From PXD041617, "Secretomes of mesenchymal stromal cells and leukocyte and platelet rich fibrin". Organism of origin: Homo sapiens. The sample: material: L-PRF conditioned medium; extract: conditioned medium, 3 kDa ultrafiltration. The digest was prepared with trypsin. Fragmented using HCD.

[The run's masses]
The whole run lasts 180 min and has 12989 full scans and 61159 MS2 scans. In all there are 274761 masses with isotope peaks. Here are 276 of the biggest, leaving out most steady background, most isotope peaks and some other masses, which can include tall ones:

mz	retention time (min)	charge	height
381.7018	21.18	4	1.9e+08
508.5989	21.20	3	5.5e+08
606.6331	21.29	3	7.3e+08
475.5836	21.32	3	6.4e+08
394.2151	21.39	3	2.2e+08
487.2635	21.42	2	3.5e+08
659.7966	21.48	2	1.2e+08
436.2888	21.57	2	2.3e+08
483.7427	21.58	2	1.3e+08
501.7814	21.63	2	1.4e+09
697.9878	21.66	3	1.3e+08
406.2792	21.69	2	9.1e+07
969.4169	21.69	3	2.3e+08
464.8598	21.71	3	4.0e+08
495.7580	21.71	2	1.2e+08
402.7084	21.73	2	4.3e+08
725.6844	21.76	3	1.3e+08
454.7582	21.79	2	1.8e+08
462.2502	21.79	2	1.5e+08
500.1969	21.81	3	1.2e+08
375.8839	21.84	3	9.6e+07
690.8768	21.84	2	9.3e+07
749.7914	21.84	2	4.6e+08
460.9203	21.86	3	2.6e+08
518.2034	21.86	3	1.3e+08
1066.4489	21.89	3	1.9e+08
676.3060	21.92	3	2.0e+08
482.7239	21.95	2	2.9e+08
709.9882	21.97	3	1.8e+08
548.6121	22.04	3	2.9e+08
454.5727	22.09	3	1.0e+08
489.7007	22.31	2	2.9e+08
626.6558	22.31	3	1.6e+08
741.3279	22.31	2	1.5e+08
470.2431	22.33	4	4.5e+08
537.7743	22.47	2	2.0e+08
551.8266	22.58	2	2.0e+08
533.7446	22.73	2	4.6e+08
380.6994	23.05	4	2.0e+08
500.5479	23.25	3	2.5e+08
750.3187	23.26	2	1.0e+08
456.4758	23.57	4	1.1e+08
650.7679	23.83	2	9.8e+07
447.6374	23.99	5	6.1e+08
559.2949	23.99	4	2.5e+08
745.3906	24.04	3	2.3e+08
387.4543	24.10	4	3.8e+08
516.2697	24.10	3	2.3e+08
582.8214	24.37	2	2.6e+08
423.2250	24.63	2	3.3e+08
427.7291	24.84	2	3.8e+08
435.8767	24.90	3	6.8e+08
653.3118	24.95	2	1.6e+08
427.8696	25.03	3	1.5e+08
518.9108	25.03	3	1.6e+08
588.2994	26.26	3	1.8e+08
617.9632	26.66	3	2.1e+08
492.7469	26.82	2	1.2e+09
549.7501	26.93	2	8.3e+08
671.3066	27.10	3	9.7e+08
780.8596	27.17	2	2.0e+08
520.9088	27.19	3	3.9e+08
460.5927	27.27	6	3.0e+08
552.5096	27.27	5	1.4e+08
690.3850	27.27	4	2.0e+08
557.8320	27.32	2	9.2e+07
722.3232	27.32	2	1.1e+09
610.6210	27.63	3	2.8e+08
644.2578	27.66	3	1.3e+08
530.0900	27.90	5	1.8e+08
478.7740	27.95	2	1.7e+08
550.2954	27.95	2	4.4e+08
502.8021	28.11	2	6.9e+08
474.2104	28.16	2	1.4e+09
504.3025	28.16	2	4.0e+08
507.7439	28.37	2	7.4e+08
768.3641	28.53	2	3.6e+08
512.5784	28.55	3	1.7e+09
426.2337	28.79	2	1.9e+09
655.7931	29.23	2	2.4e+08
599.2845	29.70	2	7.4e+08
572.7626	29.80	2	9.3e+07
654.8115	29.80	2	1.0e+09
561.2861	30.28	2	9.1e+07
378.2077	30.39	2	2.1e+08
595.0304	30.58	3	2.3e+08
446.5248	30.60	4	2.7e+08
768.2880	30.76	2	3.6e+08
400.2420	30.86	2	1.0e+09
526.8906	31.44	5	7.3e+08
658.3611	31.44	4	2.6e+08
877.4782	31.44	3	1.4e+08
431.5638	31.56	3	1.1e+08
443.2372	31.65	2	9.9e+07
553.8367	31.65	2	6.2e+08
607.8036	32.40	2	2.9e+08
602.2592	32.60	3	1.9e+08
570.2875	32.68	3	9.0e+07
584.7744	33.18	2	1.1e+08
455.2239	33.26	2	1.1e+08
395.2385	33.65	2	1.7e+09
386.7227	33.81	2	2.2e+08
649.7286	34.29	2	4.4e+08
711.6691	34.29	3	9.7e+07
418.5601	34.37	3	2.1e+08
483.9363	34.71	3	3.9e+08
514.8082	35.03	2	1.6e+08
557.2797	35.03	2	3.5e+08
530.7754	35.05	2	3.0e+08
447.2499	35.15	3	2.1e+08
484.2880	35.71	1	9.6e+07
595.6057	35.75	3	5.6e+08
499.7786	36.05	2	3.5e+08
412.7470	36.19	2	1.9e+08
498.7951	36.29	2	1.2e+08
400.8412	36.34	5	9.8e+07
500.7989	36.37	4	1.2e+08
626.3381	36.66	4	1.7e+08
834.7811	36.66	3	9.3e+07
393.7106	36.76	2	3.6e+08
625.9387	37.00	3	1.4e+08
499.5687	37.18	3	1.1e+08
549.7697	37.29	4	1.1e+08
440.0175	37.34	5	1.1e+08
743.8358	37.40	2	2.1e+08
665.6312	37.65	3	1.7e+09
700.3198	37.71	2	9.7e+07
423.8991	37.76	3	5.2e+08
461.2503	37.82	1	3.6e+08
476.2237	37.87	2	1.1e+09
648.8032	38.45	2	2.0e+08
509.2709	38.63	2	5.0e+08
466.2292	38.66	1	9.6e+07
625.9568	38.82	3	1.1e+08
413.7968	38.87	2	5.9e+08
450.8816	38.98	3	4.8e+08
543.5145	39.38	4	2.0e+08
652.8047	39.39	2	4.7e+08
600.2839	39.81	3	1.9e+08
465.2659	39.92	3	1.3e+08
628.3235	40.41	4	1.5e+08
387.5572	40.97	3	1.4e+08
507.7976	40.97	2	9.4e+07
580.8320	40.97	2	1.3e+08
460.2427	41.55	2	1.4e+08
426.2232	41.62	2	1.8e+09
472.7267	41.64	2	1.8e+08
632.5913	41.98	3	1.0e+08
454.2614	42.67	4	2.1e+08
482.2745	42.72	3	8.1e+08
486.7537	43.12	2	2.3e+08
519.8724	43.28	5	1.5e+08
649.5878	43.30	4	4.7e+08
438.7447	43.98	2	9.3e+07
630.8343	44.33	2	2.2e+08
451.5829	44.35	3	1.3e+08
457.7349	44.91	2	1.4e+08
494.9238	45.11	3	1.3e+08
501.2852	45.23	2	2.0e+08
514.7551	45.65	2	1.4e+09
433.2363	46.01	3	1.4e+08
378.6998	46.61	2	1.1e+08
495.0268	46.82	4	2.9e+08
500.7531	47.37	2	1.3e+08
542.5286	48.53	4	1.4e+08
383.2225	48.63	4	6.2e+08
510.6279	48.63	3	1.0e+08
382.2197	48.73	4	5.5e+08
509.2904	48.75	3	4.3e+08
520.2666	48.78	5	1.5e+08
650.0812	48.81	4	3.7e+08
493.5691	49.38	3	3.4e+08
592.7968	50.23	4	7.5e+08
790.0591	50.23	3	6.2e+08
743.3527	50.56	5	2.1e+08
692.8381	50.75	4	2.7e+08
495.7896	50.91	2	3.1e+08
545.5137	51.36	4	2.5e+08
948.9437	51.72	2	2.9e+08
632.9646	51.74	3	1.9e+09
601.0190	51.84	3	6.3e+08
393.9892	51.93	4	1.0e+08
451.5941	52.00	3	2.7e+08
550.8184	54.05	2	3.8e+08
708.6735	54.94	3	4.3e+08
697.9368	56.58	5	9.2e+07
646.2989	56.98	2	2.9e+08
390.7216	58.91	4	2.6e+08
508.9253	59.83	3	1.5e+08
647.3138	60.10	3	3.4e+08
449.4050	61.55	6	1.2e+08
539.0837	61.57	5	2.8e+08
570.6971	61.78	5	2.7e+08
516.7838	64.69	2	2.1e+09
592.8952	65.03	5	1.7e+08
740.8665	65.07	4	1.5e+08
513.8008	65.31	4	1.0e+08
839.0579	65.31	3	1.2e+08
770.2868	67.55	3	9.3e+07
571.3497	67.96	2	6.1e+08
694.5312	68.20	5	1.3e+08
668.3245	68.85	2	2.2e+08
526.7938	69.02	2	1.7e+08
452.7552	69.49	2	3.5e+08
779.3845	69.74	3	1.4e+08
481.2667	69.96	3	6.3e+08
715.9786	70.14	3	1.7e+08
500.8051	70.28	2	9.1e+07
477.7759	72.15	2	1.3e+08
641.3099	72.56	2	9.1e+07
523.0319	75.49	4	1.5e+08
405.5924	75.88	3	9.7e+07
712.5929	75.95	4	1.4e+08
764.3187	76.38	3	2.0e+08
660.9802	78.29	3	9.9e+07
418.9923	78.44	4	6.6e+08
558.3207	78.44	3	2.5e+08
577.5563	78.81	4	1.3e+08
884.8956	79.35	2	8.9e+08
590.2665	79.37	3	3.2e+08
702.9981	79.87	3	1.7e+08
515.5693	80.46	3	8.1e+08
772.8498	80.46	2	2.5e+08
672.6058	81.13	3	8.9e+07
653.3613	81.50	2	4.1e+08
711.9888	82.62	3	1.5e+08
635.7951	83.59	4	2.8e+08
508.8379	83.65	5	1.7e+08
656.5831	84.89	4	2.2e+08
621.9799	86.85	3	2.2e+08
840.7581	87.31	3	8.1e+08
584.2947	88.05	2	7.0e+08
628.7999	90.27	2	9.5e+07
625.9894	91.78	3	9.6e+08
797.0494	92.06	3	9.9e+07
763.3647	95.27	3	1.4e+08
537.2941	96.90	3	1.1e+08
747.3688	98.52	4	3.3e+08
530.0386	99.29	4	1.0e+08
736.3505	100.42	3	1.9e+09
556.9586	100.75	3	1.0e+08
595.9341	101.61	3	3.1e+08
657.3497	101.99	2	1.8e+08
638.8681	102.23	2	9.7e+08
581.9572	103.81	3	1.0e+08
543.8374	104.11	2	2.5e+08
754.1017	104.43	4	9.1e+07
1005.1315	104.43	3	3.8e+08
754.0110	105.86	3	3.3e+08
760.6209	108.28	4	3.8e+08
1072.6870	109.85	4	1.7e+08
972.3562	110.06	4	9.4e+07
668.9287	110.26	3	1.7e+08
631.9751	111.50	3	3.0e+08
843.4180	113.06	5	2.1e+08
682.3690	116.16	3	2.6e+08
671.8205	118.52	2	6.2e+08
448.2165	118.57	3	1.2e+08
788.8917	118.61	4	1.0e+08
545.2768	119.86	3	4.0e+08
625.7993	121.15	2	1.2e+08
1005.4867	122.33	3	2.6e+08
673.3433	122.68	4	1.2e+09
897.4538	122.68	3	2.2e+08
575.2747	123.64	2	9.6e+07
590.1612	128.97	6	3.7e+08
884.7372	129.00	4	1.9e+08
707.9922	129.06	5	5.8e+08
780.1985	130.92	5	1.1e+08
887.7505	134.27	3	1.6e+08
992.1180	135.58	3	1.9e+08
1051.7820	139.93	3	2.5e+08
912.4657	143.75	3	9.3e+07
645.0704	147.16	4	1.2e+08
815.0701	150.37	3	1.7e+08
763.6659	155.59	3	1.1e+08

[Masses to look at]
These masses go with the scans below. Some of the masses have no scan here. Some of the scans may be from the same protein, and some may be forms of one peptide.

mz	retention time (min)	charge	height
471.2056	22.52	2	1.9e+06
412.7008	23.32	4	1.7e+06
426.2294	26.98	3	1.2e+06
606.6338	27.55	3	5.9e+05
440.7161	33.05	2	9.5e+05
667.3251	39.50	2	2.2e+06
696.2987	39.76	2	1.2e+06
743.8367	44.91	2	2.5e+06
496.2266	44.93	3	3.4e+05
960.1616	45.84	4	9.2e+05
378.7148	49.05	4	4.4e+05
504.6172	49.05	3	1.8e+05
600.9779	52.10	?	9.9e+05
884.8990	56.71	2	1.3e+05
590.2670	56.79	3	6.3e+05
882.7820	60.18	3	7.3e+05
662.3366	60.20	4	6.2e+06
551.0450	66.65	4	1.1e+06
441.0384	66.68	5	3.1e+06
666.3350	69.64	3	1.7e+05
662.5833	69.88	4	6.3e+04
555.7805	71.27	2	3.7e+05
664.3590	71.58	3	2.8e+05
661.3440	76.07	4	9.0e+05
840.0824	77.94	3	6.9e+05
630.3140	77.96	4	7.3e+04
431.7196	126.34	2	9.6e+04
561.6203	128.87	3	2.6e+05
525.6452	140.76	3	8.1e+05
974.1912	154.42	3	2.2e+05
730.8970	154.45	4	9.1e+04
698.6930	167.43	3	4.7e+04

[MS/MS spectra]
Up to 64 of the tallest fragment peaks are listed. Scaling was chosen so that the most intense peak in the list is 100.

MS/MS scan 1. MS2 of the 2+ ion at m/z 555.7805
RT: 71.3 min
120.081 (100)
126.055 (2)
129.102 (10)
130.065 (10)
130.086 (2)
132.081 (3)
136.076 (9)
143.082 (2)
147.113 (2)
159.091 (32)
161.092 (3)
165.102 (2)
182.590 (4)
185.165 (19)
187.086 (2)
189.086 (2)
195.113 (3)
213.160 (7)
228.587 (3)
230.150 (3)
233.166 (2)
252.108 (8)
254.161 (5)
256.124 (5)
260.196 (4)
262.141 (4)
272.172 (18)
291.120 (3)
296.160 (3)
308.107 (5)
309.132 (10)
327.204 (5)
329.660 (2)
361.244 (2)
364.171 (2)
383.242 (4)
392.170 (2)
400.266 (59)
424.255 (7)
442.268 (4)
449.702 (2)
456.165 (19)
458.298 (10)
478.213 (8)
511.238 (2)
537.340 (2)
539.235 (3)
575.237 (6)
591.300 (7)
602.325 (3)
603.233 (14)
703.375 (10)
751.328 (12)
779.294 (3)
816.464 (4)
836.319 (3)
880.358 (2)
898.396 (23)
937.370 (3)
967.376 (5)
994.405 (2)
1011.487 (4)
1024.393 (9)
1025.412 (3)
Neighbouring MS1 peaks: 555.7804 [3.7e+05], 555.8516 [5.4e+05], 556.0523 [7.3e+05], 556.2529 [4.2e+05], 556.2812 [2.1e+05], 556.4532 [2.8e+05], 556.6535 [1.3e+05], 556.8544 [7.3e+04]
Fragment assignments: y1 = 147.113, y2 = 262.141, y4 = 478.213, y5 = 591.300, y6 = 751.328, y7 = 898.396, y7++ = 449.702, y8 = 1011.487, b2 = 213.160, y1-H2O = 129.102, y1-NH3 = 130.086, a2 = 185.165, Imm-F = 120.081
ID: VLFC[+57.0215]LSEDK, confident, 99%
From: Cofilin-1 (CFL1, P23528)

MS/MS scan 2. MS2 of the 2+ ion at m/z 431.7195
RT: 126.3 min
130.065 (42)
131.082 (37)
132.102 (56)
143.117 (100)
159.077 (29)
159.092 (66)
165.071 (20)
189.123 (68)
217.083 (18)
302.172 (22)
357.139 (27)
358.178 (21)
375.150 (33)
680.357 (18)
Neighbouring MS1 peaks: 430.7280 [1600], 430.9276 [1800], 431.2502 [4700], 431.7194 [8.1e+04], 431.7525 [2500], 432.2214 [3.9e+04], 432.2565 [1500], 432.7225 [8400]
Fragment assignments: y1 = 132.102, y2 = 189.123, b2 = 159.077, b4 = 375.150, b4-H2O = 357.139, a2 = 131.082, internal-DT = 217.083, Imm-W = 159.092
ID: SADTLWGI, confident, 99%
From: L-lactate dehydrogenase A chain (LDHA, P00338)

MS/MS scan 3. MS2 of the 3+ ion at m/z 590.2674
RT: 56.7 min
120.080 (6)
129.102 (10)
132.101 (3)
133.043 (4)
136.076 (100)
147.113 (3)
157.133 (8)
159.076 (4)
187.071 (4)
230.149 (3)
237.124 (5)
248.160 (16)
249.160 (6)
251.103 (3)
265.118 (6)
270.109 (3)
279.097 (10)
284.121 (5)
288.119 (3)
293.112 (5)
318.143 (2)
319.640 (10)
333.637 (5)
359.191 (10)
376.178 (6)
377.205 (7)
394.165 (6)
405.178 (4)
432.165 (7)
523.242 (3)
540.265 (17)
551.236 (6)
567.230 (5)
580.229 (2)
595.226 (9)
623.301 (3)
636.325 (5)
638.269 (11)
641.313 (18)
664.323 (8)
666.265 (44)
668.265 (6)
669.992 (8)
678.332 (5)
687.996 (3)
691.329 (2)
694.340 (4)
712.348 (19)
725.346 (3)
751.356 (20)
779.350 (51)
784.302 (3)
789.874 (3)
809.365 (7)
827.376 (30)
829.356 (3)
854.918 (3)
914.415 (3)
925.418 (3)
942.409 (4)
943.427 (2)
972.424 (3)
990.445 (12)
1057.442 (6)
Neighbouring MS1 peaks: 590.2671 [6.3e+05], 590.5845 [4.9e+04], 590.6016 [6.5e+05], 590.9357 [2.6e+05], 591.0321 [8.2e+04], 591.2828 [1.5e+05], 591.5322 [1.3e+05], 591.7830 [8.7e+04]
Fragment assignments: y1 = 147.113, y2 = 248.160, y3 = 377.205, y4 = 540.265, y5 = 641.313, y6 = 712.348, y7 = 827.376, y8 = 990.445, b3 = 432.165, b4 = 595.226, b5 = 666.265, b5++ = 333.637, b6 = 779.350, b7 = 942.409, b8 = 1057.442, y1-H2O = 129.102, y2-H2O = 230.149, y3-H2O = 359.191, y4-NH3 = 523.242, y5-H2O = 623.301, y6-H2O = 694.340, y7-H2O = 809.365, y8-H2O = 972.424, a4 = 567.230, a5 = 638.269, a6 = 751.356, a7 = 914.415, internal-DA-CO = 159.076, internal-DA = 187.071, internal-TY-CO = 237.124, internal-YD-CO = 251.103, internal-TY = 265.118, internal-DAT-H2O = 270.109, internal-YD = 279.097, internal-DAT = 288.119, internal-YE = 293.112, internal-C[+57.0215]RYA = 551.236, Imm-C(cam) = 133.043, Imm-Y = 136.076
ID: DC[+57.0215]RYALYDATYETK, confident, 99%
From: Cofilin-1 (CFL1, P23528) (or a close relative)

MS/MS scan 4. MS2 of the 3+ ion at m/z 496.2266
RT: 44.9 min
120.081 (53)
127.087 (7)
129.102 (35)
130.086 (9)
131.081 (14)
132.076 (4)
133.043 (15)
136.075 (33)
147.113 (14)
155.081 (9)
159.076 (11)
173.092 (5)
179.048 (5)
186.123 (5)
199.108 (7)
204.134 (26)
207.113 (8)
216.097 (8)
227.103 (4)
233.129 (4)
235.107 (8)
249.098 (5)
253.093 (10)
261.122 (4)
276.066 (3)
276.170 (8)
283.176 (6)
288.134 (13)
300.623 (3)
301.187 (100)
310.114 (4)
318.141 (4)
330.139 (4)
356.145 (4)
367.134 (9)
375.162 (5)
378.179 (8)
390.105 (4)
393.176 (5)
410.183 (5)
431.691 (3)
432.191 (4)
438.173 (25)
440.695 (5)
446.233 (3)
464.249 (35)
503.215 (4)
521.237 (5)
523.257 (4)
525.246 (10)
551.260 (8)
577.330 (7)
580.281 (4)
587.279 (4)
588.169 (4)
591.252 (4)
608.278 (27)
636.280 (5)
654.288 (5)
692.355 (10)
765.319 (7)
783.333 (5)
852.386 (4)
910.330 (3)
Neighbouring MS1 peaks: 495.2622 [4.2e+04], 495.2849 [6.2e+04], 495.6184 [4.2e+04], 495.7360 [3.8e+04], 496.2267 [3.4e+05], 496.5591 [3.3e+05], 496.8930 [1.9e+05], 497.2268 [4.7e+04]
Fragment assignments: y1 = 147.113, y2 = 204.134, y3 = 301.187, y4 = 464.249, y5 = 577.330, y6 = 692.355, y7 = 852.386, b2 = 159.076, b4 = 393.176, b5 = 521.237, b8 = 910.330, y1-H2O = 129.102, y1-NH3 = 130.086, y2-H2O = 186.123, y3-H2O = 283.176, b3-H2O = 288.134, b4-H2O = 375.162, b5-H2O = 503.215, a2 = 131.081, internal-PG-CO = 127.087, internal-PG = 155.081, internal-SF-CO = 207.113, internal-SQ = 216.097, internal-YP-CO = 233.129, internal-SF = 235.107, internal-YP = 261.122, internal-C[+57.0215]D = 276.066, internal-SQN = 330.139, internal-NC[+57.0215]D = 390.105, Imm-F = 120.081, Imm-C(cam) = 133.043, Imm-Y = 136.075
ID: ASFSQNC[+57.0215]DIYPGK, confident, 99%
From: Kininogen-1 (KNG1, P01042)

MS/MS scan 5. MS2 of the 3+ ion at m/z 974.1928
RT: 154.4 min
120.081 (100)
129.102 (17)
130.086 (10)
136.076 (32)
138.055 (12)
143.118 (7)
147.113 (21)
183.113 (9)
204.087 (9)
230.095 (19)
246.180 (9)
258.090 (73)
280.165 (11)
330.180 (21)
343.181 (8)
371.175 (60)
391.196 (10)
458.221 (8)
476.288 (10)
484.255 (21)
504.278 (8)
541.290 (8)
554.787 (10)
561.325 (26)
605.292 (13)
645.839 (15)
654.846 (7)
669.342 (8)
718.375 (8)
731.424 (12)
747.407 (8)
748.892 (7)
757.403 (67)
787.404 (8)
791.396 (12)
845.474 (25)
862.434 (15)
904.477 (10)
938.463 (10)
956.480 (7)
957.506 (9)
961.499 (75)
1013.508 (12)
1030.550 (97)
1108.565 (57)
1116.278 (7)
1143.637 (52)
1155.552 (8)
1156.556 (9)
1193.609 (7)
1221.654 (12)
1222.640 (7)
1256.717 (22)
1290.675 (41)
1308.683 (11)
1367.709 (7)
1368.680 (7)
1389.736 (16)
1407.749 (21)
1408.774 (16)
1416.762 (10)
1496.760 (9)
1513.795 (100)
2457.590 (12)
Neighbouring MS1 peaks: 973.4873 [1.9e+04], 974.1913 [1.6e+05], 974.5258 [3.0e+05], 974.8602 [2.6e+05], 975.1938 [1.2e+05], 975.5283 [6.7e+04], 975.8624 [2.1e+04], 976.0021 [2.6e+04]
Fragment assignments: y1 = 147.113, y2 = 246.180, y5 = 561.325, y7 = 731.424, y8 = 845.474, y10 = 1030.550, y11 = 1143.637, y12 = 1256.717, y13 = 1416.762, y14 = 1513.795, y14++ = 757.403, b4 = 391.196, b5 = 504.278, b7 = 747.407, b8 = 862.434, b9 = 961.499, b10 = 1108.565, b10++ = 554.787, b11 = 1221.654, b12 = 1308.683, b12++ = 654.846, b13 = 1407.749, y1-H2O = 129.102, y1-NH3 = 130.086, y14-NH3 = 1496.760, y14-NH3++ = 748.892, b12-H2O = 1290.675, b12-H2O++ = 645.839, b13-H2O = 1389.736, a2 = 143.118, a5 = 476.288, internal-PC[+57.0215]-CO = 230.095, internal-PC[+57.0215] = 258.090, internal-PC[+57.0215]I = 371.175, internal-KDDV = 458.221, internal-PC[+57.0215]IL = 484.255, internal-PC[+57.0215]ILGQ = 669.342, Imm-F = 120.081, Imm-Y = 136.076
ID: GLYGIKDDVFLSVPC[+57.0215]ILGQNGISDLVK, confident, 99%
From: L-lactate dehydrogenase A chain (LDHA, P00338)

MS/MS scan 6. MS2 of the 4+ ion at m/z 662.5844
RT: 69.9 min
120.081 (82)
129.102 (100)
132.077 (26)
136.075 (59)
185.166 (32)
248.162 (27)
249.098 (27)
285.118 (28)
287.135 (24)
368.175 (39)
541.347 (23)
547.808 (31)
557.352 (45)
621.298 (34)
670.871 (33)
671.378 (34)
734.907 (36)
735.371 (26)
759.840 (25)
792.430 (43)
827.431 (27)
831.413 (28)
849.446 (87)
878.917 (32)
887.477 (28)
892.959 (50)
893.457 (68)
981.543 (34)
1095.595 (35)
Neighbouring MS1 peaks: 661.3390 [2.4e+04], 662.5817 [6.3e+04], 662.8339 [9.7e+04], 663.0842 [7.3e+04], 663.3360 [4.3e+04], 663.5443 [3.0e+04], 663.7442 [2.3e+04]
Fragment assignments: y2 = 248.162, y8 = 981.543, y9++ = 547.808, y11++ = 670.871, y12++ = 734.907, y13++ = 792.430, y14++ = 849.446, y15++ = 892.959, b5 = 621.298, b6++ = 368.175, y1-H2O = 129.102, Imm-F = 120.081, Imm-Y = 136.075, y11++ 13C = 671.378, y15++ 13C = 893.457
ID: KYNSQNQSNN[+0.9840]QFVLYRITEATK, likely, 75% / KYNSQNQSN[+0.9840]NQFVLYRITEATK, unlikely, 5% / KYNSQNQSNNQ[+0.9840]FVLYRITEATK, unlikely, 5%
From: Kininogen-1 (KNG1, P01042)

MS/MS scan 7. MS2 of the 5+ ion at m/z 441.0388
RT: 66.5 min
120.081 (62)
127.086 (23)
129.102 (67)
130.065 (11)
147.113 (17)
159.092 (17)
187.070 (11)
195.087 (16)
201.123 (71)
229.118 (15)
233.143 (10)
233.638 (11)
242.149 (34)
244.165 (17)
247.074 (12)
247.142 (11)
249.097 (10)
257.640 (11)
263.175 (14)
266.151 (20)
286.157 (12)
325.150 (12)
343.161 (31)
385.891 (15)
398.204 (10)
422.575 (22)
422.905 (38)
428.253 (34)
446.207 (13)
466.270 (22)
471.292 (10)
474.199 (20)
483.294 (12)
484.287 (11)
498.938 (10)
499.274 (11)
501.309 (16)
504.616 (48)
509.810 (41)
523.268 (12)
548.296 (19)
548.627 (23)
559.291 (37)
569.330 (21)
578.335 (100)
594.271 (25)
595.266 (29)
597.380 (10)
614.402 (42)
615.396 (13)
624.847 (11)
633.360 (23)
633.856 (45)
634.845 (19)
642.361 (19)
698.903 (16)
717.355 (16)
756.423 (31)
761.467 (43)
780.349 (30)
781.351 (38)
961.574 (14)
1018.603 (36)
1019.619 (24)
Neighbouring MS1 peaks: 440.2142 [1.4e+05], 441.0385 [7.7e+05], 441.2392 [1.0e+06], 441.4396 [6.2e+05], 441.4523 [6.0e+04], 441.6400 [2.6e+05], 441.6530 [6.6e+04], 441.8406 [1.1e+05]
Fragment assignments: y1 = 147.113, y2 = 244.165, y4 = 501.309, y5 = 614.402, y6 = 761.467, y8 = 961.574, y9 = 1018.603, y9++ = 509.810, y10++ = 578.335, y10+++ = 385.891, y11++ = 642.361, y12++ = 698.903, y12+++ = 466.270, y13++ = 756.423, y13+++ = 504.616, y14+++ = 548.296, b4 = 428.253, b5 = 559.291, y1-H2O = 129.102, y4-NH3 = 484.287, y5-NH3 = 597.380, y10-H2O++ = 569.330, y11-H2O++ = 633.360, y11-NH3++ = 633.856, internal-GE = 187.070, internal-HG = 195.087, internal-SL = 201.123, internal-DL = 229.118, internal-LQ = 242.149, internal-MD = 247.074, internal-KGEM = 446.207, Imm-F = 120.081, y14+++ 13C = 548.627
ID: LKGEMMDLQHGSLFLRTPK, confident, 99%
From: L-lactate dehydrogenase A chain (LDHA, P00338)

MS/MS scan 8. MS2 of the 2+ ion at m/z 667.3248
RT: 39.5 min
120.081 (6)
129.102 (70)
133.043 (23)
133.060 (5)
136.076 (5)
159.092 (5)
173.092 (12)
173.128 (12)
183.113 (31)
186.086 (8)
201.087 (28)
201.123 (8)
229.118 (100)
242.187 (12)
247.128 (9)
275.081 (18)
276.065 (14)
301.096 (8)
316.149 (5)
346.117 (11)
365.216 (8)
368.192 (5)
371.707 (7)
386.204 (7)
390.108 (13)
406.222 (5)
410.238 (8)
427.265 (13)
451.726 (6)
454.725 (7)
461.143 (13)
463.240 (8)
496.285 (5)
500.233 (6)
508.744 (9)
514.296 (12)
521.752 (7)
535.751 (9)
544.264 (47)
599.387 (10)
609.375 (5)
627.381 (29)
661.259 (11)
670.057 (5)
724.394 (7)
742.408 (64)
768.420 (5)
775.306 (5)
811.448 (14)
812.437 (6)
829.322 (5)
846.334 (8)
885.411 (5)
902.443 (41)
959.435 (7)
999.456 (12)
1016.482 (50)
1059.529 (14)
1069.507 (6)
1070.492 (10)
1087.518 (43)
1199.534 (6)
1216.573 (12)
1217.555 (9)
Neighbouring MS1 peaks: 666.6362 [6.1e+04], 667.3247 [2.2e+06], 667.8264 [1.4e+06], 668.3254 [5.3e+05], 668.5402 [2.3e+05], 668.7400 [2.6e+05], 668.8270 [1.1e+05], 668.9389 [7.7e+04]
Fragment assignments: y2 = 247.128, b2 = 242.187, b4 = 427.265, b5 = 514.296, b6 = 627.381, b7 = 742.408, b7++ = 371.707, b8 = 902.443, b8++ = 451.726, b9 = 1016.482, b9++ = 508.744, b10 = 1087.518, b10++ = 544.264, b11 = 1216.573, y2-H2O = 229.118, b4-NH3 = 410.238, b5-H2O = 496.285, b6-H2O = 609.375, b7-H2O = 724.394, b8-NH3 = 885.411, b9-NH3 = 999.456, b9-NH3++ = 500.233, b10-H2O = 1069.507, b10-NH3 = 1070.492, b10-NH3++ = 535.751, b11-NH3 = 1199.534, a6 = 599.387, a10 = 1059.529, internal-AE-CO = 173.092, internal-SL-CO = 173.128, internal-SL-H2O = 183.113, internal-GQ = 186.086, internal-AE = 201.087, internal-SL = 201.123, internal-C[+57.0215]N = 275.081, internal-DC[+57.0215] = 276.065, internal-SLD = 316.149, internal-C[+57.0215]NA = 346.117, internal-LGQS = 386.204, internal-DC[+57.0215]N = 390.108, internal-DC[+57.0215]NA = 461.143, Imm-C(cam) = 133.043
ID: KLGQSLDC[+57.0215]NAEV, confident, 99%
From: Kininogen-1 (KNG1, P01042)

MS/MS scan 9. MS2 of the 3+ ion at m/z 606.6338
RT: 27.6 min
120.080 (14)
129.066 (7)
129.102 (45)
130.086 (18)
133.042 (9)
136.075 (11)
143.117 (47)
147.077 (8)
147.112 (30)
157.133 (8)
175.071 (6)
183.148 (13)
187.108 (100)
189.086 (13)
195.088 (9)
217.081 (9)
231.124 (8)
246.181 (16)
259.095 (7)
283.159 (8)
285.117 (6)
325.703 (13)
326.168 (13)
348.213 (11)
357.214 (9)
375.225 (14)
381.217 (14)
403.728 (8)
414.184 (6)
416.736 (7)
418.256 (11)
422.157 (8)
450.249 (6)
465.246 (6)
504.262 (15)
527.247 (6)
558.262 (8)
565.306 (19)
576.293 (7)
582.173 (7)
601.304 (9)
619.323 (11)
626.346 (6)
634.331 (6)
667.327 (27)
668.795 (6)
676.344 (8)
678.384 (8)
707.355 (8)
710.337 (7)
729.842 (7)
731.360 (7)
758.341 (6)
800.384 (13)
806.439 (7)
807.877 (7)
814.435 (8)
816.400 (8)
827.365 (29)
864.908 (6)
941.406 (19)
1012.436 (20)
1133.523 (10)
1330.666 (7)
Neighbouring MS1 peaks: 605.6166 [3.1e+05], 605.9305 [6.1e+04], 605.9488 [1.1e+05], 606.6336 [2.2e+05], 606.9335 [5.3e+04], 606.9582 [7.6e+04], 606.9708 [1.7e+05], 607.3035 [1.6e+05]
Fragment assignments: y1 = 147.112, y2 = 246.181, y3 = 375.225, y4 = 504.262, y5 = 667.327, y6 = 827.365, y6++ = 414.184, y7 = 941.406, y8 = 1012.436, b5 = 565.306, b5++ = 283.159, b6 = 678.384, b7 = 806.439, b7++ = 403.728, b10++ = 576.293, y1-H2O = 129.102, y1-NH3 = 130.086, y3-H2O = 357.214, b4-H2O = 418.256, a2 = 143.117, internal-YEE = 422.157, Imm-C(cam) = 133.042, Imm-Y = 136.075
ID: GIKHELQANC[+57.0215]YEEVK, confident, 99%
From: Cofilin-1 (CFL1, P23528)

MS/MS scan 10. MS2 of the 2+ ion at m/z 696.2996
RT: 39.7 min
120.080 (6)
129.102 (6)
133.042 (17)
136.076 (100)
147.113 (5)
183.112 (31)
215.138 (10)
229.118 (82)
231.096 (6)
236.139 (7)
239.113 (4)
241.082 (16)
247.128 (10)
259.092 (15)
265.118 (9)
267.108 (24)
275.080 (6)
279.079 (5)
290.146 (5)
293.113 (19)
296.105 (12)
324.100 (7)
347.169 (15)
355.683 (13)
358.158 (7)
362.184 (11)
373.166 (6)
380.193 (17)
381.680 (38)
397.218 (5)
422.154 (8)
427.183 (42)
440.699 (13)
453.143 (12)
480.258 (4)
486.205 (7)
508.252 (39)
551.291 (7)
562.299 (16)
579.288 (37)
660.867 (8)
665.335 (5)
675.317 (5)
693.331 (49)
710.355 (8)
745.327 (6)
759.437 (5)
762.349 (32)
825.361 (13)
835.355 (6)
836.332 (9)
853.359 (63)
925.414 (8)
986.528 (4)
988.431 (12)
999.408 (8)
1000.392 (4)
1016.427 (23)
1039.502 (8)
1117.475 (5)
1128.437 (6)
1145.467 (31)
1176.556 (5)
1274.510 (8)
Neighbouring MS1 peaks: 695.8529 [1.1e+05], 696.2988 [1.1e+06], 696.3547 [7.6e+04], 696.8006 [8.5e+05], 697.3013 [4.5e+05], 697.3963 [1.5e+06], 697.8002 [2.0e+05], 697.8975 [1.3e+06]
Fragment assignments: y2 = 247.128, b2 = 267.108, b3 = 380.193, b4 = 508.252, b5 = 579.288, b5++ = 290.146, b6 = 693.331, b6++ = 347.169, b7 = 853.359, b7++ = 427.183, b8 = 1016.427, b9 = 1145.467, b10 = 1274.510, y2-H2O = 229.118, y3-H2O = 358.158, b3-H2O = 362.184, b6-H2O = 675.317, b7-H2O = 835.355, b7-NH3 = 836.332, b8-NH3 = 999.408, b9-NH3 = 1128.437, a2 = 239.113, a4 = 480.258, a5 = 551.291, a6 = 665.335, a7 = 825.361, a8 = 988.431, a9 = 1117.475, internal-EE-CO = 231.096, internal-EE-H2O = 241.082, internal-EE = 259.092, internal-YE-CO = 265.118, internal-NC[+57.0215] = 275.080, internal-YE = 293.113, internal-C[+57.0215]Y-CO = 296.105, internal-C[+57.0215]Y = 324.100, internal-YEE = 422.154, internal-C[+57.0215]YE = 453.143, Imm-C(cam) = 133.042, Imm-Y = 136.076
ID: HELQANC[+57.0215]YEEV, confident, 99%
From: Cofilin-1 (CFL1, P23528)

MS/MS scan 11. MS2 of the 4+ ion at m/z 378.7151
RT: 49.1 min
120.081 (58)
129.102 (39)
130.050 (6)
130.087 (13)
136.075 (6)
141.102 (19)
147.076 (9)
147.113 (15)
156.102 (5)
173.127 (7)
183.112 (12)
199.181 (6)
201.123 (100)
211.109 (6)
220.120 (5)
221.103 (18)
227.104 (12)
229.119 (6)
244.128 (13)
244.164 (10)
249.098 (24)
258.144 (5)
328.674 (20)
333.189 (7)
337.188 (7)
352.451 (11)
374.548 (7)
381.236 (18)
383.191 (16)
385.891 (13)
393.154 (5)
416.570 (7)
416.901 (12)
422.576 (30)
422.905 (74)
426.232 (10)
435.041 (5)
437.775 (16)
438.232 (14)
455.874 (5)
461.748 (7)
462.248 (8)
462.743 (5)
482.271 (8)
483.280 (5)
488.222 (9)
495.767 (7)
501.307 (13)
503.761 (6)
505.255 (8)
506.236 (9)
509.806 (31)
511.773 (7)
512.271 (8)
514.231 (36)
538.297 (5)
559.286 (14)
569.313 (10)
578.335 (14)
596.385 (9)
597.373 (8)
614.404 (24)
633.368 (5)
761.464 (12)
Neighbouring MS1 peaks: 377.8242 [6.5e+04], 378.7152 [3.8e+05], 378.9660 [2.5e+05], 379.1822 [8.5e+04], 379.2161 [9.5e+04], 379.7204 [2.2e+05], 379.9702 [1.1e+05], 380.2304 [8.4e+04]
Relative to scan 7, the neutral mass is about 689.33 Da lighter. Recurring here: scan 7's y1, y2, y4, y5, y6, y9++, y10++ and y10+++.
Fragment assignments: y1 = 147.113, y2 = 244.164, y4 = 501.307, y5 = 614.404, y6 = 761.464, y6++ = 381.236, y7++ = 437.775, y9++ = 509.806, y10++ = 578.335, y10+++ = 385.891, b2 = 229.119, y1-H2O = 129.102, y1-NH3 = 130.087, y5-H2O = 596.385, y5-NH3 = 597.373, y11-H2O++ = 633.368, b2-H2O = 211.109, a2 = 201.123, internal-GSL = 258.144, Imm-F = 120.081
ID: DLQHGSLFLRTPK, confident, 99%
From: L-lactate dehydrogenase A chain (LDHA, P00338)

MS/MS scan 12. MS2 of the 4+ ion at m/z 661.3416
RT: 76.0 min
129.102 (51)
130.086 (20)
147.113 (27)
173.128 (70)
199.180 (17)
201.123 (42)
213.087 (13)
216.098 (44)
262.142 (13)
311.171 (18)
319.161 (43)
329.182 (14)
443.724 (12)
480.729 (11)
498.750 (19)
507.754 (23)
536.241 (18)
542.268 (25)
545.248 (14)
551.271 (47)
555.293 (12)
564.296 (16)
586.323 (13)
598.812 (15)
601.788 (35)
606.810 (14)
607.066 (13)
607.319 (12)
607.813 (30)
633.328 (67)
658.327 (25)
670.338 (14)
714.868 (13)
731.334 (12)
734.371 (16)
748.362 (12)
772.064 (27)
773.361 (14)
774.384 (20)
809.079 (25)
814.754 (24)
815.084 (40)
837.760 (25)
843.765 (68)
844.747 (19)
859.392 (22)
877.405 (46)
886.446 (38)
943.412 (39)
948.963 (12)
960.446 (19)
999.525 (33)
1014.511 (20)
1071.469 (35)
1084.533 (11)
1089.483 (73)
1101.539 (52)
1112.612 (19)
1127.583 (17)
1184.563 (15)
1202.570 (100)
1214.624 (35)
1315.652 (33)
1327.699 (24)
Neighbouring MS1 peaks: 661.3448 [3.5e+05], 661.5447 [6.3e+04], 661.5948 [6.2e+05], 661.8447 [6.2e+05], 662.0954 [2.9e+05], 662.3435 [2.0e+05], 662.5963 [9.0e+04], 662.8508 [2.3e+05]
Fragment assignments: y1 = 147.113, y9 = 1101.539, y9++ = 551.271, y10 = 1214.624, y10++ = 607.813, y11 = 1327.699, y21+++ = 837.760, b11 = 1315.652, b11++ = 658.327, b12++ = 714.868, b19++ = 1127.583, y1-H2O = 129.102, y1-NH3 = 130.086, y9-NH3 = 1084.533, y9-H2O++ = 542.268, y10-H2O++ = 598.812, b10-NH3 = 1184.563
ID: MATLKDQLIYNLLKEEQTPQNK and an aluminium ion in place of three protons (+23.958 Da), position not fixed by the fragments, unlikely, 30%
From: L-lactate dehydrogenase A chain (LDHA, P00338), if the peptide is right

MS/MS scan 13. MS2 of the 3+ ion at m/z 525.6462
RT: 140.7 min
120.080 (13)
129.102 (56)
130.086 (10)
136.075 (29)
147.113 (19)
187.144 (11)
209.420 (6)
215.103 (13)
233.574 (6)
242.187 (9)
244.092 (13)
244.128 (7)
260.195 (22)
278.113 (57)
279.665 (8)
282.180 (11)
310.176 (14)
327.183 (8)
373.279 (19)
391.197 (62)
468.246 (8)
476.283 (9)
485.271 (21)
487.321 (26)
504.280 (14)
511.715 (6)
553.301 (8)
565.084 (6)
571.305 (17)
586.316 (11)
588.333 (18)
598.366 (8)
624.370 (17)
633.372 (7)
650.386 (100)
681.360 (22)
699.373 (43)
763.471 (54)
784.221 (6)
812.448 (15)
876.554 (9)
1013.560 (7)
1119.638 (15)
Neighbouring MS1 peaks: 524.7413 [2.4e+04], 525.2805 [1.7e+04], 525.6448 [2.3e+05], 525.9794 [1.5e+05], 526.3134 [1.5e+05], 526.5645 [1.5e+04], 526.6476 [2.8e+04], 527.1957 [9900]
Fragment assignments: y1 = 147.113, y2 = 260.195, y3 = 373.279, y3++ = 187.144, y4 = 487.321, y5 = 650.386, y6 = 763.471, y7 = 876.554, y9 = 1119.638, y10++ = 624.370, b2 = 215.103, b5 = 571.305, b6 = 699.373, b7 = 812.448, y1-H2O = 129.102, y1-NH3 = 130.086, y2-H2O = 242.187, b3-H2O = 310.176, b5-H2O = 553.301, b6-H2O = 681.360, internal-DQ = 244.092, internal-KD = 244.128, internal-YN = 278.113, internal-IYN = 391.197, internal-LKDQ = 485.271, internal-LIYN = 504.280, Imm-Y = 136.075
ID: [+42.0106]-ATLKDQLIYNLLK, confident, 99%
From: L-lactate dehydrogenase A chain (LDHA, P00338)

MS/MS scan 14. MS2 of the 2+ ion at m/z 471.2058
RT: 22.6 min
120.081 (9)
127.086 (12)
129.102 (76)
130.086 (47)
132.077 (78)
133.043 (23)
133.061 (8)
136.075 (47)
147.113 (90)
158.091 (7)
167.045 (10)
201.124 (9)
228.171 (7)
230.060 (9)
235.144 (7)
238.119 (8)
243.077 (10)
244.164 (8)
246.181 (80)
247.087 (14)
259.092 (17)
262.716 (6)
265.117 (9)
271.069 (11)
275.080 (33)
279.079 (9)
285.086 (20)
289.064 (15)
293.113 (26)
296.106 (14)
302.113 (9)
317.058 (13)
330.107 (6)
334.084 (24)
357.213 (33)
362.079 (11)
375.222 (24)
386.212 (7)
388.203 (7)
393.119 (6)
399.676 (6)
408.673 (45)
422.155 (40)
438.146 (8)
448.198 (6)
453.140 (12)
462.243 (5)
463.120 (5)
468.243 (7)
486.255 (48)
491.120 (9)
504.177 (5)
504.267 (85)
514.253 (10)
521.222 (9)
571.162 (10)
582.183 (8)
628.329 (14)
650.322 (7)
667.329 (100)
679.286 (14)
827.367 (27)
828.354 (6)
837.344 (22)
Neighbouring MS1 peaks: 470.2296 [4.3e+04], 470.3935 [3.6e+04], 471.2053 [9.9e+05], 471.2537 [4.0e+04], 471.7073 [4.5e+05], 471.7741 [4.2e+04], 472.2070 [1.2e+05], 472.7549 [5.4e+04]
Against scan 9, this peptide measures about 876.48 Da lighter. Shared peaks include that scan's y1, y2, y3, y4, y5 and y6.
Fragment assignments: y1 = 147.113, y2 = 246.181, y3 = 375.222, y4 = 504.267, y5 = 667.329, y6 = 827.367, b2 = 275.080, b3 = 438.146, y1-H2O = 129.102, y1-NH3 = 130.086, y2-H2O = 228.171, y3-H2O = 357.213, y4-H2O = 486.255, a2 = 247.087, internal-EE = 259.092, internal-YE-CO = 265.117, internal-YE = 293.113, internal-YEE = 422.155, internal-YEEV = 521.222, internal-C[+57.0215]YEE = 582.183, Imm-C(cam) = 133.043, Imm-Y = 136.075
ID: NC[+57.0215]YEEVK, confident, 99%
From: Cofilin-1 (CFL1, P23528)

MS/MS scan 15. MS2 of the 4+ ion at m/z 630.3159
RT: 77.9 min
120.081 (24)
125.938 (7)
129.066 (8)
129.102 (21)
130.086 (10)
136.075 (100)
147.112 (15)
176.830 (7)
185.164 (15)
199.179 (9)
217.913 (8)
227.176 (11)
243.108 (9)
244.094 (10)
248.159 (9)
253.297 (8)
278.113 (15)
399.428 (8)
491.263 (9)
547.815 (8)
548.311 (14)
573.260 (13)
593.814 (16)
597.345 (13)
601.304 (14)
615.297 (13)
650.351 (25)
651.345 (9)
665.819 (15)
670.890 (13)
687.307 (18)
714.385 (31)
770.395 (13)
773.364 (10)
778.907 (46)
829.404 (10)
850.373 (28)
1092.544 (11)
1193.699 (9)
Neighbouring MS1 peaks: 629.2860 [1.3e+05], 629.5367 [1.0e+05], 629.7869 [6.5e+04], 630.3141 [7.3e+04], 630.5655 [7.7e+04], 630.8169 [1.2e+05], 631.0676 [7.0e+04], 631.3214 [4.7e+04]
Fragment assignments: y1 = 147.112, y2 = 248.159, y8++ = 491.263, y9++ = 547.815, y10 = 1193.699, y10++ = 597.345, y11++ = 670.890, b2 = 278.113, y1-H2O = 129.102, y1-NH3 = 130.086, Imm-F = 120.081, Imm-Y = 136.075
ID: YNSQNQSNNQFVLYRITEATK, probable, 90%
From: Kininogen-1 (KNG1, P01042)

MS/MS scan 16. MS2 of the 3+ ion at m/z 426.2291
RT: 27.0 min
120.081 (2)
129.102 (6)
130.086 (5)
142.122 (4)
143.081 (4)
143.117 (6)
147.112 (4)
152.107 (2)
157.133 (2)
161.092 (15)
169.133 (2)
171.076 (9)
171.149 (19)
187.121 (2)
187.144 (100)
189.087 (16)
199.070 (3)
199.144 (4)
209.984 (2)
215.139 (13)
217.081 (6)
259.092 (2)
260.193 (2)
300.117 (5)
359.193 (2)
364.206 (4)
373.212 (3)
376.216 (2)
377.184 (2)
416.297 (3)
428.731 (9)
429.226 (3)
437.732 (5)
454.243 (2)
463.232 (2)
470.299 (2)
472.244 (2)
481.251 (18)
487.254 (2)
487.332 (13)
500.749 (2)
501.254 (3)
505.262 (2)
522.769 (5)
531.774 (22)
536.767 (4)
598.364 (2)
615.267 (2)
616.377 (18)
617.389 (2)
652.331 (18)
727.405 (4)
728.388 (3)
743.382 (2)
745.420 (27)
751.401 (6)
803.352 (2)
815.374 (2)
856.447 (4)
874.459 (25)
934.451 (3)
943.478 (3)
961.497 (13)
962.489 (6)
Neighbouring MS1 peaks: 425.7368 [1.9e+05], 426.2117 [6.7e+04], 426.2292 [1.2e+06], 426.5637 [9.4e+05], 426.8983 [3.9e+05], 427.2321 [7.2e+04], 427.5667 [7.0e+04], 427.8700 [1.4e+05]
Fragment assignments: y1 = 147.112, y2 = 260.193, y3 = 416.297, y4 = 487.332, y5 = 616.377, y6 = 745.420, y6++ = 373.212, y7 = 874.459, y7++ = 437.732, y8 = 961.497, y8++ = 481.251, y9++ = 531.774, b2 = 215.139, y1-H2O = 129.102, y1-NH3 = 130.086, y5-H2O = 598.364, y6-H2O = 727.405, y6-NH3 = 728.388, y6-H2O++ = 364.206, y7-H2O = 856.447, y7-H2O++ = 428.731, y7-NH3++ = 429.226, y8-H2O = 943.478, y8-H2O++ = 472.244, y9-H2O++ = 522.769, a2 = 187.144, internal-TS-CO = 161.092, internal-TS-H2O = 171.076, internal-TS = 189.087, internal-SE-H2O = 199.070, internal-SE = 217.081, internal-EE = 259.092
ID: TLTSEEEARLK, confident, 99%
From: L-lactate dehydrogenase A chain (LDHA, P00338)

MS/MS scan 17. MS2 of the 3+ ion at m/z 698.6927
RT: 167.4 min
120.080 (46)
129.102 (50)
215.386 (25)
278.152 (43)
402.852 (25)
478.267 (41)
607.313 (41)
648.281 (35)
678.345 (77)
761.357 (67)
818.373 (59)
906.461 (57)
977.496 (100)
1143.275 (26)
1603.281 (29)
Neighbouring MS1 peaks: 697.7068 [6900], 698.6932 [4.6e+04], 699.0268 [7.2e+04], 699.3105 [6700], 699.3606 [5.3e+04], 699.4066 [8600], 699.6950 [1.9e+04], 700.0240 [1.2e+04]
Fragment assignments: y2 = 278.152, y4 = 478.267, y5 = 607.313, y6 = 678.345, y8 = 906.461, y9 = 977.496, b6 = 648.281, b7 = 761.357, b8 = 818.373, y1-H2O = 129.102
ID: GYT[-18.0106]SWAIGLSVADLAESIMK, unlikely, 20% / GYTS[-18.0106]WAIGLSVADLAESIMK, unlikely, 15%
From: L-lactate dehydrogenase A chain (LDHA, P00338), if the peptide is right

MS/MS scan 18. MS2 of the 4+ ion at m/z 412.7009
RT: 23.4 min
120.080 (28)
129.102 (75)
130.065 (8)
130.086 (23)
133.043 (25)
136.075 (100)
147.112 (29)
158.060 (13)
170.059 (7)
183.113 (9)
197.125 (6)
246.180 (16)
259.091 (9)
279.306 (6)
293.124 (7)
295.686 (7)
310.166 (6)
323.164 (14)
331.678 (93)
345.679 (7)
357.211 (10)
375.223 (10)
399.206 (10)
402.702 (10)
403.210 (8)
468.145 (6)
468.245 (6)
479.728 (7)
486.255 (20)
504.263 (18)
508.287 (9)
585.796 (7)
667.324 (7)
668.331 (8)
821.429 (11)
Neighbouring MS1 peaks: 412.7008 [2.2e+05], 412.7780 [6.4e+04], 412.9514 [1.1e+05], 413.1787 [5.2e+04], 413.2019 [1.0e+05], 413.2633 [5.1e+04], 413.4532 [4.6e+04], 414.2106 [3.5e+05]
Against scan 9, the neutral mass is about 170.11 Da lighter. Shared peaks include scan 9's y1, y2, y3, y4 and y5. Moved by the same mass: that scan's b6 to 508.287 (b4 here).
Fragment assignments: y1 = 147.112, y2 = 246.180, y3 = 375.223, y4 = 504.263, y5 = 667.324, b4 = 508.287, b7 = 821.429, y1-H2O = 129.102, y1-NH3 = 130.086, y3-H2O = 357.211, y4-H2O = 486.255, b5-NH3++ = 310.166, b6-NH3++ = 345.679, b7-NH3++ = 402.702, internal-EE = 259.091, Imm-C(cam) = 133.043, Imm-Y = 136.075
ID: KHELQANC[+57.0215]YEEVK, confident, 99%
From: Cofilin-1 (CFL1, P23528)

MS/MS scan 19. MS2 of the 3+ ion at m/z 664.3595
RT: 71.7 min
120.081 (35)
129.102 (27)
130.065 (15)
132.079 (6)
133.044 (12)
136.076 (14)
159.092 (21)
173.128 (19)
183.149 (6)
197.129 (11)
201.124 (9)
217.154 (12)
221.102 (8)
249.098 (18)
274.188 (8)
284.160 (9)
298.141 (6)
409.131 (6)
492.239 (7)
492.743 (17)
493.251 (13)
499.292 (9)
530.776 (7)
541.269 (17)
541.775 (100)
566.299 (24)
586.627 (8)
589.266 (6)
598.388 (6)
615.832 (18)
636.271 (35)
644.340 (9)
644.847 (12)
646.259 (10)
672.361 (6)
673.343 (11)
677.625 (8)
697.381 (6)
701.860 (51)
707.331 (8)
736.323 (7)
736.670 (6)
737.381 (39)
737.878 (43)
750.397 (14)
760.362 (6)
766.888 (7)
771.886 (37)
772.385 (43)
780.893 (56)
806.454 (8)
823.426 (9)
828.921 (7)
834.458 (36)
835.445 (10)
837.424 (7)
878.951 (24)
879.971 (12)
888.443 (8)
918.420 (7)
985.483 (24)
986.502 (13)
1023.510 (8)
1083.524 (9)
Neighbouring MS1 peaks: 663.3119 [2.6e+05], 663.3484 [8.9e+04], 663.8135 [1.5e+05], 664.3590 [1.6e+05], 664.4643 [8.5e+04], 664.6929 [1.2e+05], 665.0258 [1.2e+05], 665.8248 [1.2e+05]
Fragment assignments: y2 = 217.154, b5 = 499.292, b8 = 834.458, b10++ = 530.776, b11++ = 566.299, b12++ = 615.832, b13++ = 644.340, b14++ = 701.860, b15++ = 737.381, b16++ = 780.893, b17++ = 837.424, y15-H2O++ = 737.878, b16-H2O++ = 771.886, b16-NH3++ = 772.385, b17-NH3++ = 828.921, b18-H2O++ = 878.951, internal-SVP = 284.160, internal-PEA = 298.141, b13++ 13C = 644.847
ID: GRVSVPTHPEAVGDASLTVV, confident, 99%
From: Versican core protein (VCAN, P13611)

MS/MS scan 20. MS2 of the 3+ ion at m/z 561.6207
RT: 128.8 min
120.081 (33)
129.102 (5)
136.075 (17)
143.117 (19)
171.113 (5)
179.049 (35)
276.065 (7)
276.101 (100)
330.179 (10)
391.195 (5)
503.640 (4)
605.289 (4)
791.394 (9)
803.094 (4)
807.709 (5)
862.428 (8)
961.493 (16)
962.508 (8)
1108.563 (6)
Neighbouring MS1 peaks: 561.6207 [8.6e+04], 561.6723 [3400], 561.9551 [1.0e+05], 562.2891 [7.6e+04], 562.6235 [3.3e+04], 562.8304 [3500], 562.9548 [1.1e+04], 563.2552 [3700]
Compared with scan 5, this peptide measures about 1237.72 Da lighter. Shared peaks include scan 5's b4, b8, b9 and b10. Moved by the same mass: that scan's y13 to 179.049 (y1 here).
Fragment assignments: y1 = 179.049, y2 = 276.101, b2 = 171.113, b4 = 391.195, b8 = 862.428, b9 = 961.493, b10 = 1108.563, a2 = 143.117, Imm-F = 120.081, Imm-Y = 136.075
ID: GLYGIKDDVFLSVPC[+57.0215], confident, 99%
From: L-lactate dehydrogenase A chain (LDHA, P00338)

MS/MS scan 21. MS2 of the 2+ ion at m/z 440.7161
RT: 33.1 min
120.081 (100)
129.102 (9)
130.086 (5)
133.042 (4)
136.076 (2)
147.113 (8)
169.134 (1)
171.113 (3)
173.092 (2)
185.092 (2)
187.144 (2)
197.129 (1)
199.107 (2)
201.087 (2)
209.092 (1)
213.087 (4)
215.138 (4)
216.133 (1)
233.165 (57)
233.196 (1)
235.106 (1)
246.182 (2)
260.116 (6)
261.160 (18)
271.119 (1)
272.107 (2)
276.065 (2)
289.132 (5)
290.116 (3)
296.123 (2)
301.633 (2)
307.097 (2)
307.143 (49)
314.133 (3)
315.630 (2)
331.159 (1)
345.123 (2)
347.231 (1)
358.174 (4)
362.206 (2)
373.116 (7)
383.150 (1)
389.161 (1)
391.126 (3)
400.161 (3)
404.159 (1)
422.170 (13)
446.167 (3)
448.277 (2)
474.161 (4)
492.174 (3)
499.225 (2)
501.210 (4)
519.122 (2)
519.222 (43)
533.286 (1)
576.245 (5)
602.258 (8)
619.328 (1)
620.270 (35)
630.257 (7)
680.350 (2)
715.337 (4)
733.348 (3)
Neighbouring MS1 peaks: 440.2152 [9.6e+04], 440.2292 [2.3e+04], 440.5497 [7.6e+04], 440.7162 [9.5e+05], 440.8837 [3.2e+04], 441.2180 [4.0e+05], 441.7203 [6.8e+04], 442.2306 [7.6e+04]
Fragment assignments: y1 = 147.113, y2 = 307.143, y3 = 422.170, y4 = 519.222, y4++ = 260.116, y5 = 620.270, y6 = 733.348, b2 = 261.160, b3 = 362.206, y1-H2O = 129.102, y1-NH3 = 130.086, y2-H2O = 289.132, y2-NH3 = 290.116, y3-H2O = 404.159, y4-H2O = 501.210, y5-H2O = 602.258, y5-H2O++ = 301.633, y6-H2O = 715.337, y6-H2O++ = 358.174, a2 = 233.165, internal-TP-CO = 171.113, internal-PD-CO = 185.092, internal-LT-CO = 187.144, internal-LT-H2O = 197.129, internal-TP = 199.107, internal-PD = 213.087, internal-LT = 215.138, internal-DC[+57.0215] = 276.065, internal-TPD-H2O = 296.123, internal-TPD = 314.133, internal-PDC[+57.0215] = 373.116, Imm-F = 120.081, Imm-C(cam) = 133.042
ID: FLTPDC[+57.0215]K, confident, 99%
From: Kininogen-1 (KNG1, P01042)

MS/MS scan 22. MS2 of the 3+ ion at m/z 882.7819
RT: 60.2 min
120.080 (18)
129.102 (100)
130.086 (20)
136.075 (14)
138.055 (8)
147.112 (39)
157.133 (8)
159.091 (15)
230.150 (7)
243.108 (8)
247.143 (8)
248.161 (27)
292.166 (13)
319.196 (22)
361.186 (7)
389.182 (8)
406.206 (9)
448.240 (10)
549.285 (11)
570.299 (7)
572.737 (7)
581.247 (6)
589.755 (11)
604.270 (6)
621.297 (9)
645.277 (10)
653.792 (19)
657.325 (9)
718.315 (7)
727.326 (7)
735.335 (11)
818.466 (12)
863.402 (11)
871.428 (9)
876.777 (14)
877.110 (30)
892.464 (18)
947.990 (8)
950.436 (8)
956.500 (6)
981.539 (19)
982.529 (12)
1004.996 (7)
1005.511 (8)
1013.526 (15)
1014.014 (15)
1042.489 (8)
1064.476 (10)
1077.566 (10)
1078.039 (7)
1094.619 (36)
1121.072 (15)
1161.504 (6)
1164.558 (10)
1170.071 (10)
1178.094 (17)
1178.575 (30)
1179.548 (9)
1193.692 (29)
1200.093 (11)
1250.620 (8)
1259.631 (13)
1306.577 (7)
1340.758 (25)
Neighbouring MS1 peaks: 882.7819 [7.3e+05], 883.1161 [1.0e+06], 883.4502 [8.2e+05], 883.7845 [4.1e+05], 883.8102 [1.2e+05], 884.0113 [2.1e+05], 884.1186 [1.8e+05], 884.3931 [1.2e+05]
Relative to scan 15, the neutral mass is about 128.09 Da heavier. Recurring here: that scan's y1, y2 and y10. Shifted by that mass: that scan's b2 to 406.206 (b3 here).
Fragment assignments: y1 = 147.112, y2 = 248.161, y3 = 319.196, y4 = 448.240, y5 = 549.285, y7 = 818.466, y8 = 981.539, y9 = 1094.619, y10 = 1193.692, y11 = 1340.758, y15++ = 892.464, y16++ = 956.500, y17++ = 1013.526, y18++ = 1077.566, y19++ = 1121.072, y20++ = 1178.094, y21++ = 1259.631, b2 = 292.166, b3 = 406.206, b5 = 621.297, b6 = 735.335, b7 = 863.402, b8 = 950.436, b9 = 1064.476, b10++ = 589.755, b11 = 1306.577, b11++ = 653.792, b12++ = 727.326, b19++ = 1164.558, b20++ = 1200.093, b21++ = 1250.620, y1-H2O = 129.102, y1-NH3 = 130.086, y2-H2O = 230.150, y16-NH3++ = 947.990, y17-NH3++ = 1004.996, b3-NH3 = 389.182, b5-NH3 = 604.270, b6-NH3 = 718.315, b10-NH3 = 1161.504, b10-NH3++ = 581.247, b11-NH3++ = 645.277, parent-H2O+++ = 876.777, parent-NH3+++ = 877.110, internal-QN = 243.108, internal-FV = 247.143, Imm-F = 120.080, Imm-Y = 136.075
ID: KYNSQNQSNNQFVLYRITEATK, confident, 99%
From: Kininogen-1 (KNG1, P01042)

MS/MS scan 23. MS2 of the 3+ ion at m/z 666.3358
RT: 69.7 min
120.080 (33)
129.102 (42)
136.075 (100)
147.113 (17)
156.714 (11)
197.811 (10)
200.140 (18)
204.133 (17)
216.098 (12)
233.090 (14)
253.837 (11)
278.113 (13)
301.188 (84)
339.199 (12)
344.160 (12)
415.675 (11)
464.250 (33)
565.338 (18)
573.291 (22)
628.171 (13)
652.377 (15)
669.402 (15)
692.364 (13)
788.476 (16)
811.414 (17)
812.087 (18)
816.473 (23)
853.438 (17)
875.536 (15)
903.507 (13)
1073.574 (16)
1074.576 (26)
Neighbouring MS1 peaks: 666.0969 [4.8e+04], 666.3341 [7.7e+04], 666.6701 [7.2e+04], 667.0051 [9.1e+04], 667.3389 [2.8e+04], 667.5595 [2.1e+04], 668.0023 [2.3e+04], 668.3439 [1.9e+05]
Compared with scan 4, this peptide measures about 510.33 Da heavier. Recurring here: scan 4's y1, y2, y3, y4 and y6. Moved by the same mass: scan 4's b2 to 669.402 (b6 here), b4 to 903.507 (b8 here).
Fragment assignments: y1 = 147.113, y2 = 204.133, y3 = 301.188, y4 = 464.250, y6 = 692.364, b6 = 669.402, b7 = 816.473, b8 = 903.507, y1-H2O = 129.102, b5-NH3 = 565.338, b6-NH3 = 652.377, a7 = 788.476, internal-SQ = 216.098, Imm-F = 120.080, Imm-Y = 136.075
ID: QLRIASFSQNC[+57.0215]DIYPGK, confident, 99%
From: Kininogen-1 (KNG1, P01042)

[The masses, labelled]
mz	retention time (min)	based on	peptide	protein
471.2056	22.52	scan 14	NC[+57.0215]YEEVK	CFL1
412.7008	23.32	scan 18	KHELQANC[+57.0215]YEEVK	CFL1
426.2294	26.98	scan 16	TLTSEEEARLK	LDHA
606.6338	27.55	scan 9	GIKHELQANC[+57.0215]YEEVK	CFL1
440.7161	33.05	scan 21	FLTPDC[+57.0215]K	KNG1
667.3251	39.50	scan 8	KLGQSLDC[+57.0215]NAEV	KNG1
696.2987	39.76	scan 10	HELQANC[+57.0215]YEEV	CFL1
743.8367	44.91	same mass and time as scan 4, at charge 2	ASFSQNC[+57.0215]DIYPGK	KNG1
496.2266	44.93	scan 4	ASFSQNC[+57.0215]DIYPGK	KNG1
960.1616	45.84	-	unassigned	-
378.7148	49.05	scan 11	DLQHGSLFLRTPK	LDHA
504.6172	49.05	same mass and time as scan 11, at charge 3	DLQHGSLFLRTPK	LDHA
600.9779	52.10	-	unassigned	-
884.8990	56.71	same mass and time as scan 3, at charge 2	DC[+57.0215]RYALYDATYETK	CFL1 (or a close relative)
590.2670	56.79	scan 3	DC[+57.0215]RYALYDATYETK	CFL1 (or a close relative)
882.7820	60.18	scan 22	KYNSQNQSNNQFVLYRITEATK	KNG1
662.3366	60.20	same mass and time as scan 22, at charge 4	KYNSQNQSNNQFVLYRITEATK	KNG1
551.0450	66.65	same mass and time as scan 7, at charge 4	LKGEMMDLQHGSLFLRTPK	LDHA
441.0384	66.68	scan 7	LKGEMMDLQHGSLFLRTPK	LDHA
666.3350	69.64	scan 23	QLRIASFSQNC[+57.0215]DIYPGK	KNG1
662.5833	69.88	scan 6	KYNSQNQSNN[+0.9840]QFVLYRITEATK (site uncertain)	KNG1
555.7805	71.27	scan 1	VLFC[+57.0215]LSEDK	CFL1
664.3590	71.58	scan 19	GRVSVPTHPEAVGDASLTVV	VCAN
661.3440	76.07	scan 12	MATLKDQLIYNLLKEEQTPQNK, carrying an aluminium ion in place of three protons (+23.958 Da) at an undetermined site (only a guess)	LDHA, if the peptide is right
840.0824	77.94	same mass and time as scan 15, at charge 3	YNSQNQSNNQFVLYRITEATK	KNG1
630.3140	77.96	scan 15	YNSQNQSNNQFVLYRITEATK	KNG1
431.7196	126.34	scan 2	SADTLWGI	LDHA
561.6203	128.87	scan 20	GLYGIKDDVFLSVPC[+57.0215]	LDHA
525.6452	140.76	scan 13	[+42.0106]-ATLKDQLIYNLLK	LDHA
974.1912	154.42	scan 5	GLYGIKDDVFLSVPC[+57.0215]ILGQNGISDLVK	LDHA
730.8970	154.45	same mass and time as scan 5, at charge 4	GLYGIKDDVFLSVPC[+57.0215]ILGQNGISDLVK	LDHA
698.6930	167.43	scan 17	GYT[-18.0106]SWAIGLSVADLAESIMK (only a guess)	LDHA, if the peptide is right

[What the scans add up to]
- Scans 1, 3, 9, 10, 14 and 18: 6 peptides of Cofilin-1 (CFL1, P23528). These scans cover residues 36-44, 79-92 and 130-144 of its 166 residues. 1 of the peptides could also come from a close relative.
- Scans 2, 5, 7, 11, 13, 16 and 20: 7 peptides of L-lactate dehydrogenase A chain (LDHA, P00338). These scans cover residues 2-14, 58-76, 279-305, 307-317 and 319-326 of its 332 residues. Scans 12 and 17 may belong here too.
- Scans 4, 6, 8, 15, 21, 22 and 23: 6 peptides of Kininogen-1 (KNG1, P01042). These scans cover residues 43-64, 213-219, 238-254 and 344-355 of its 644 residues.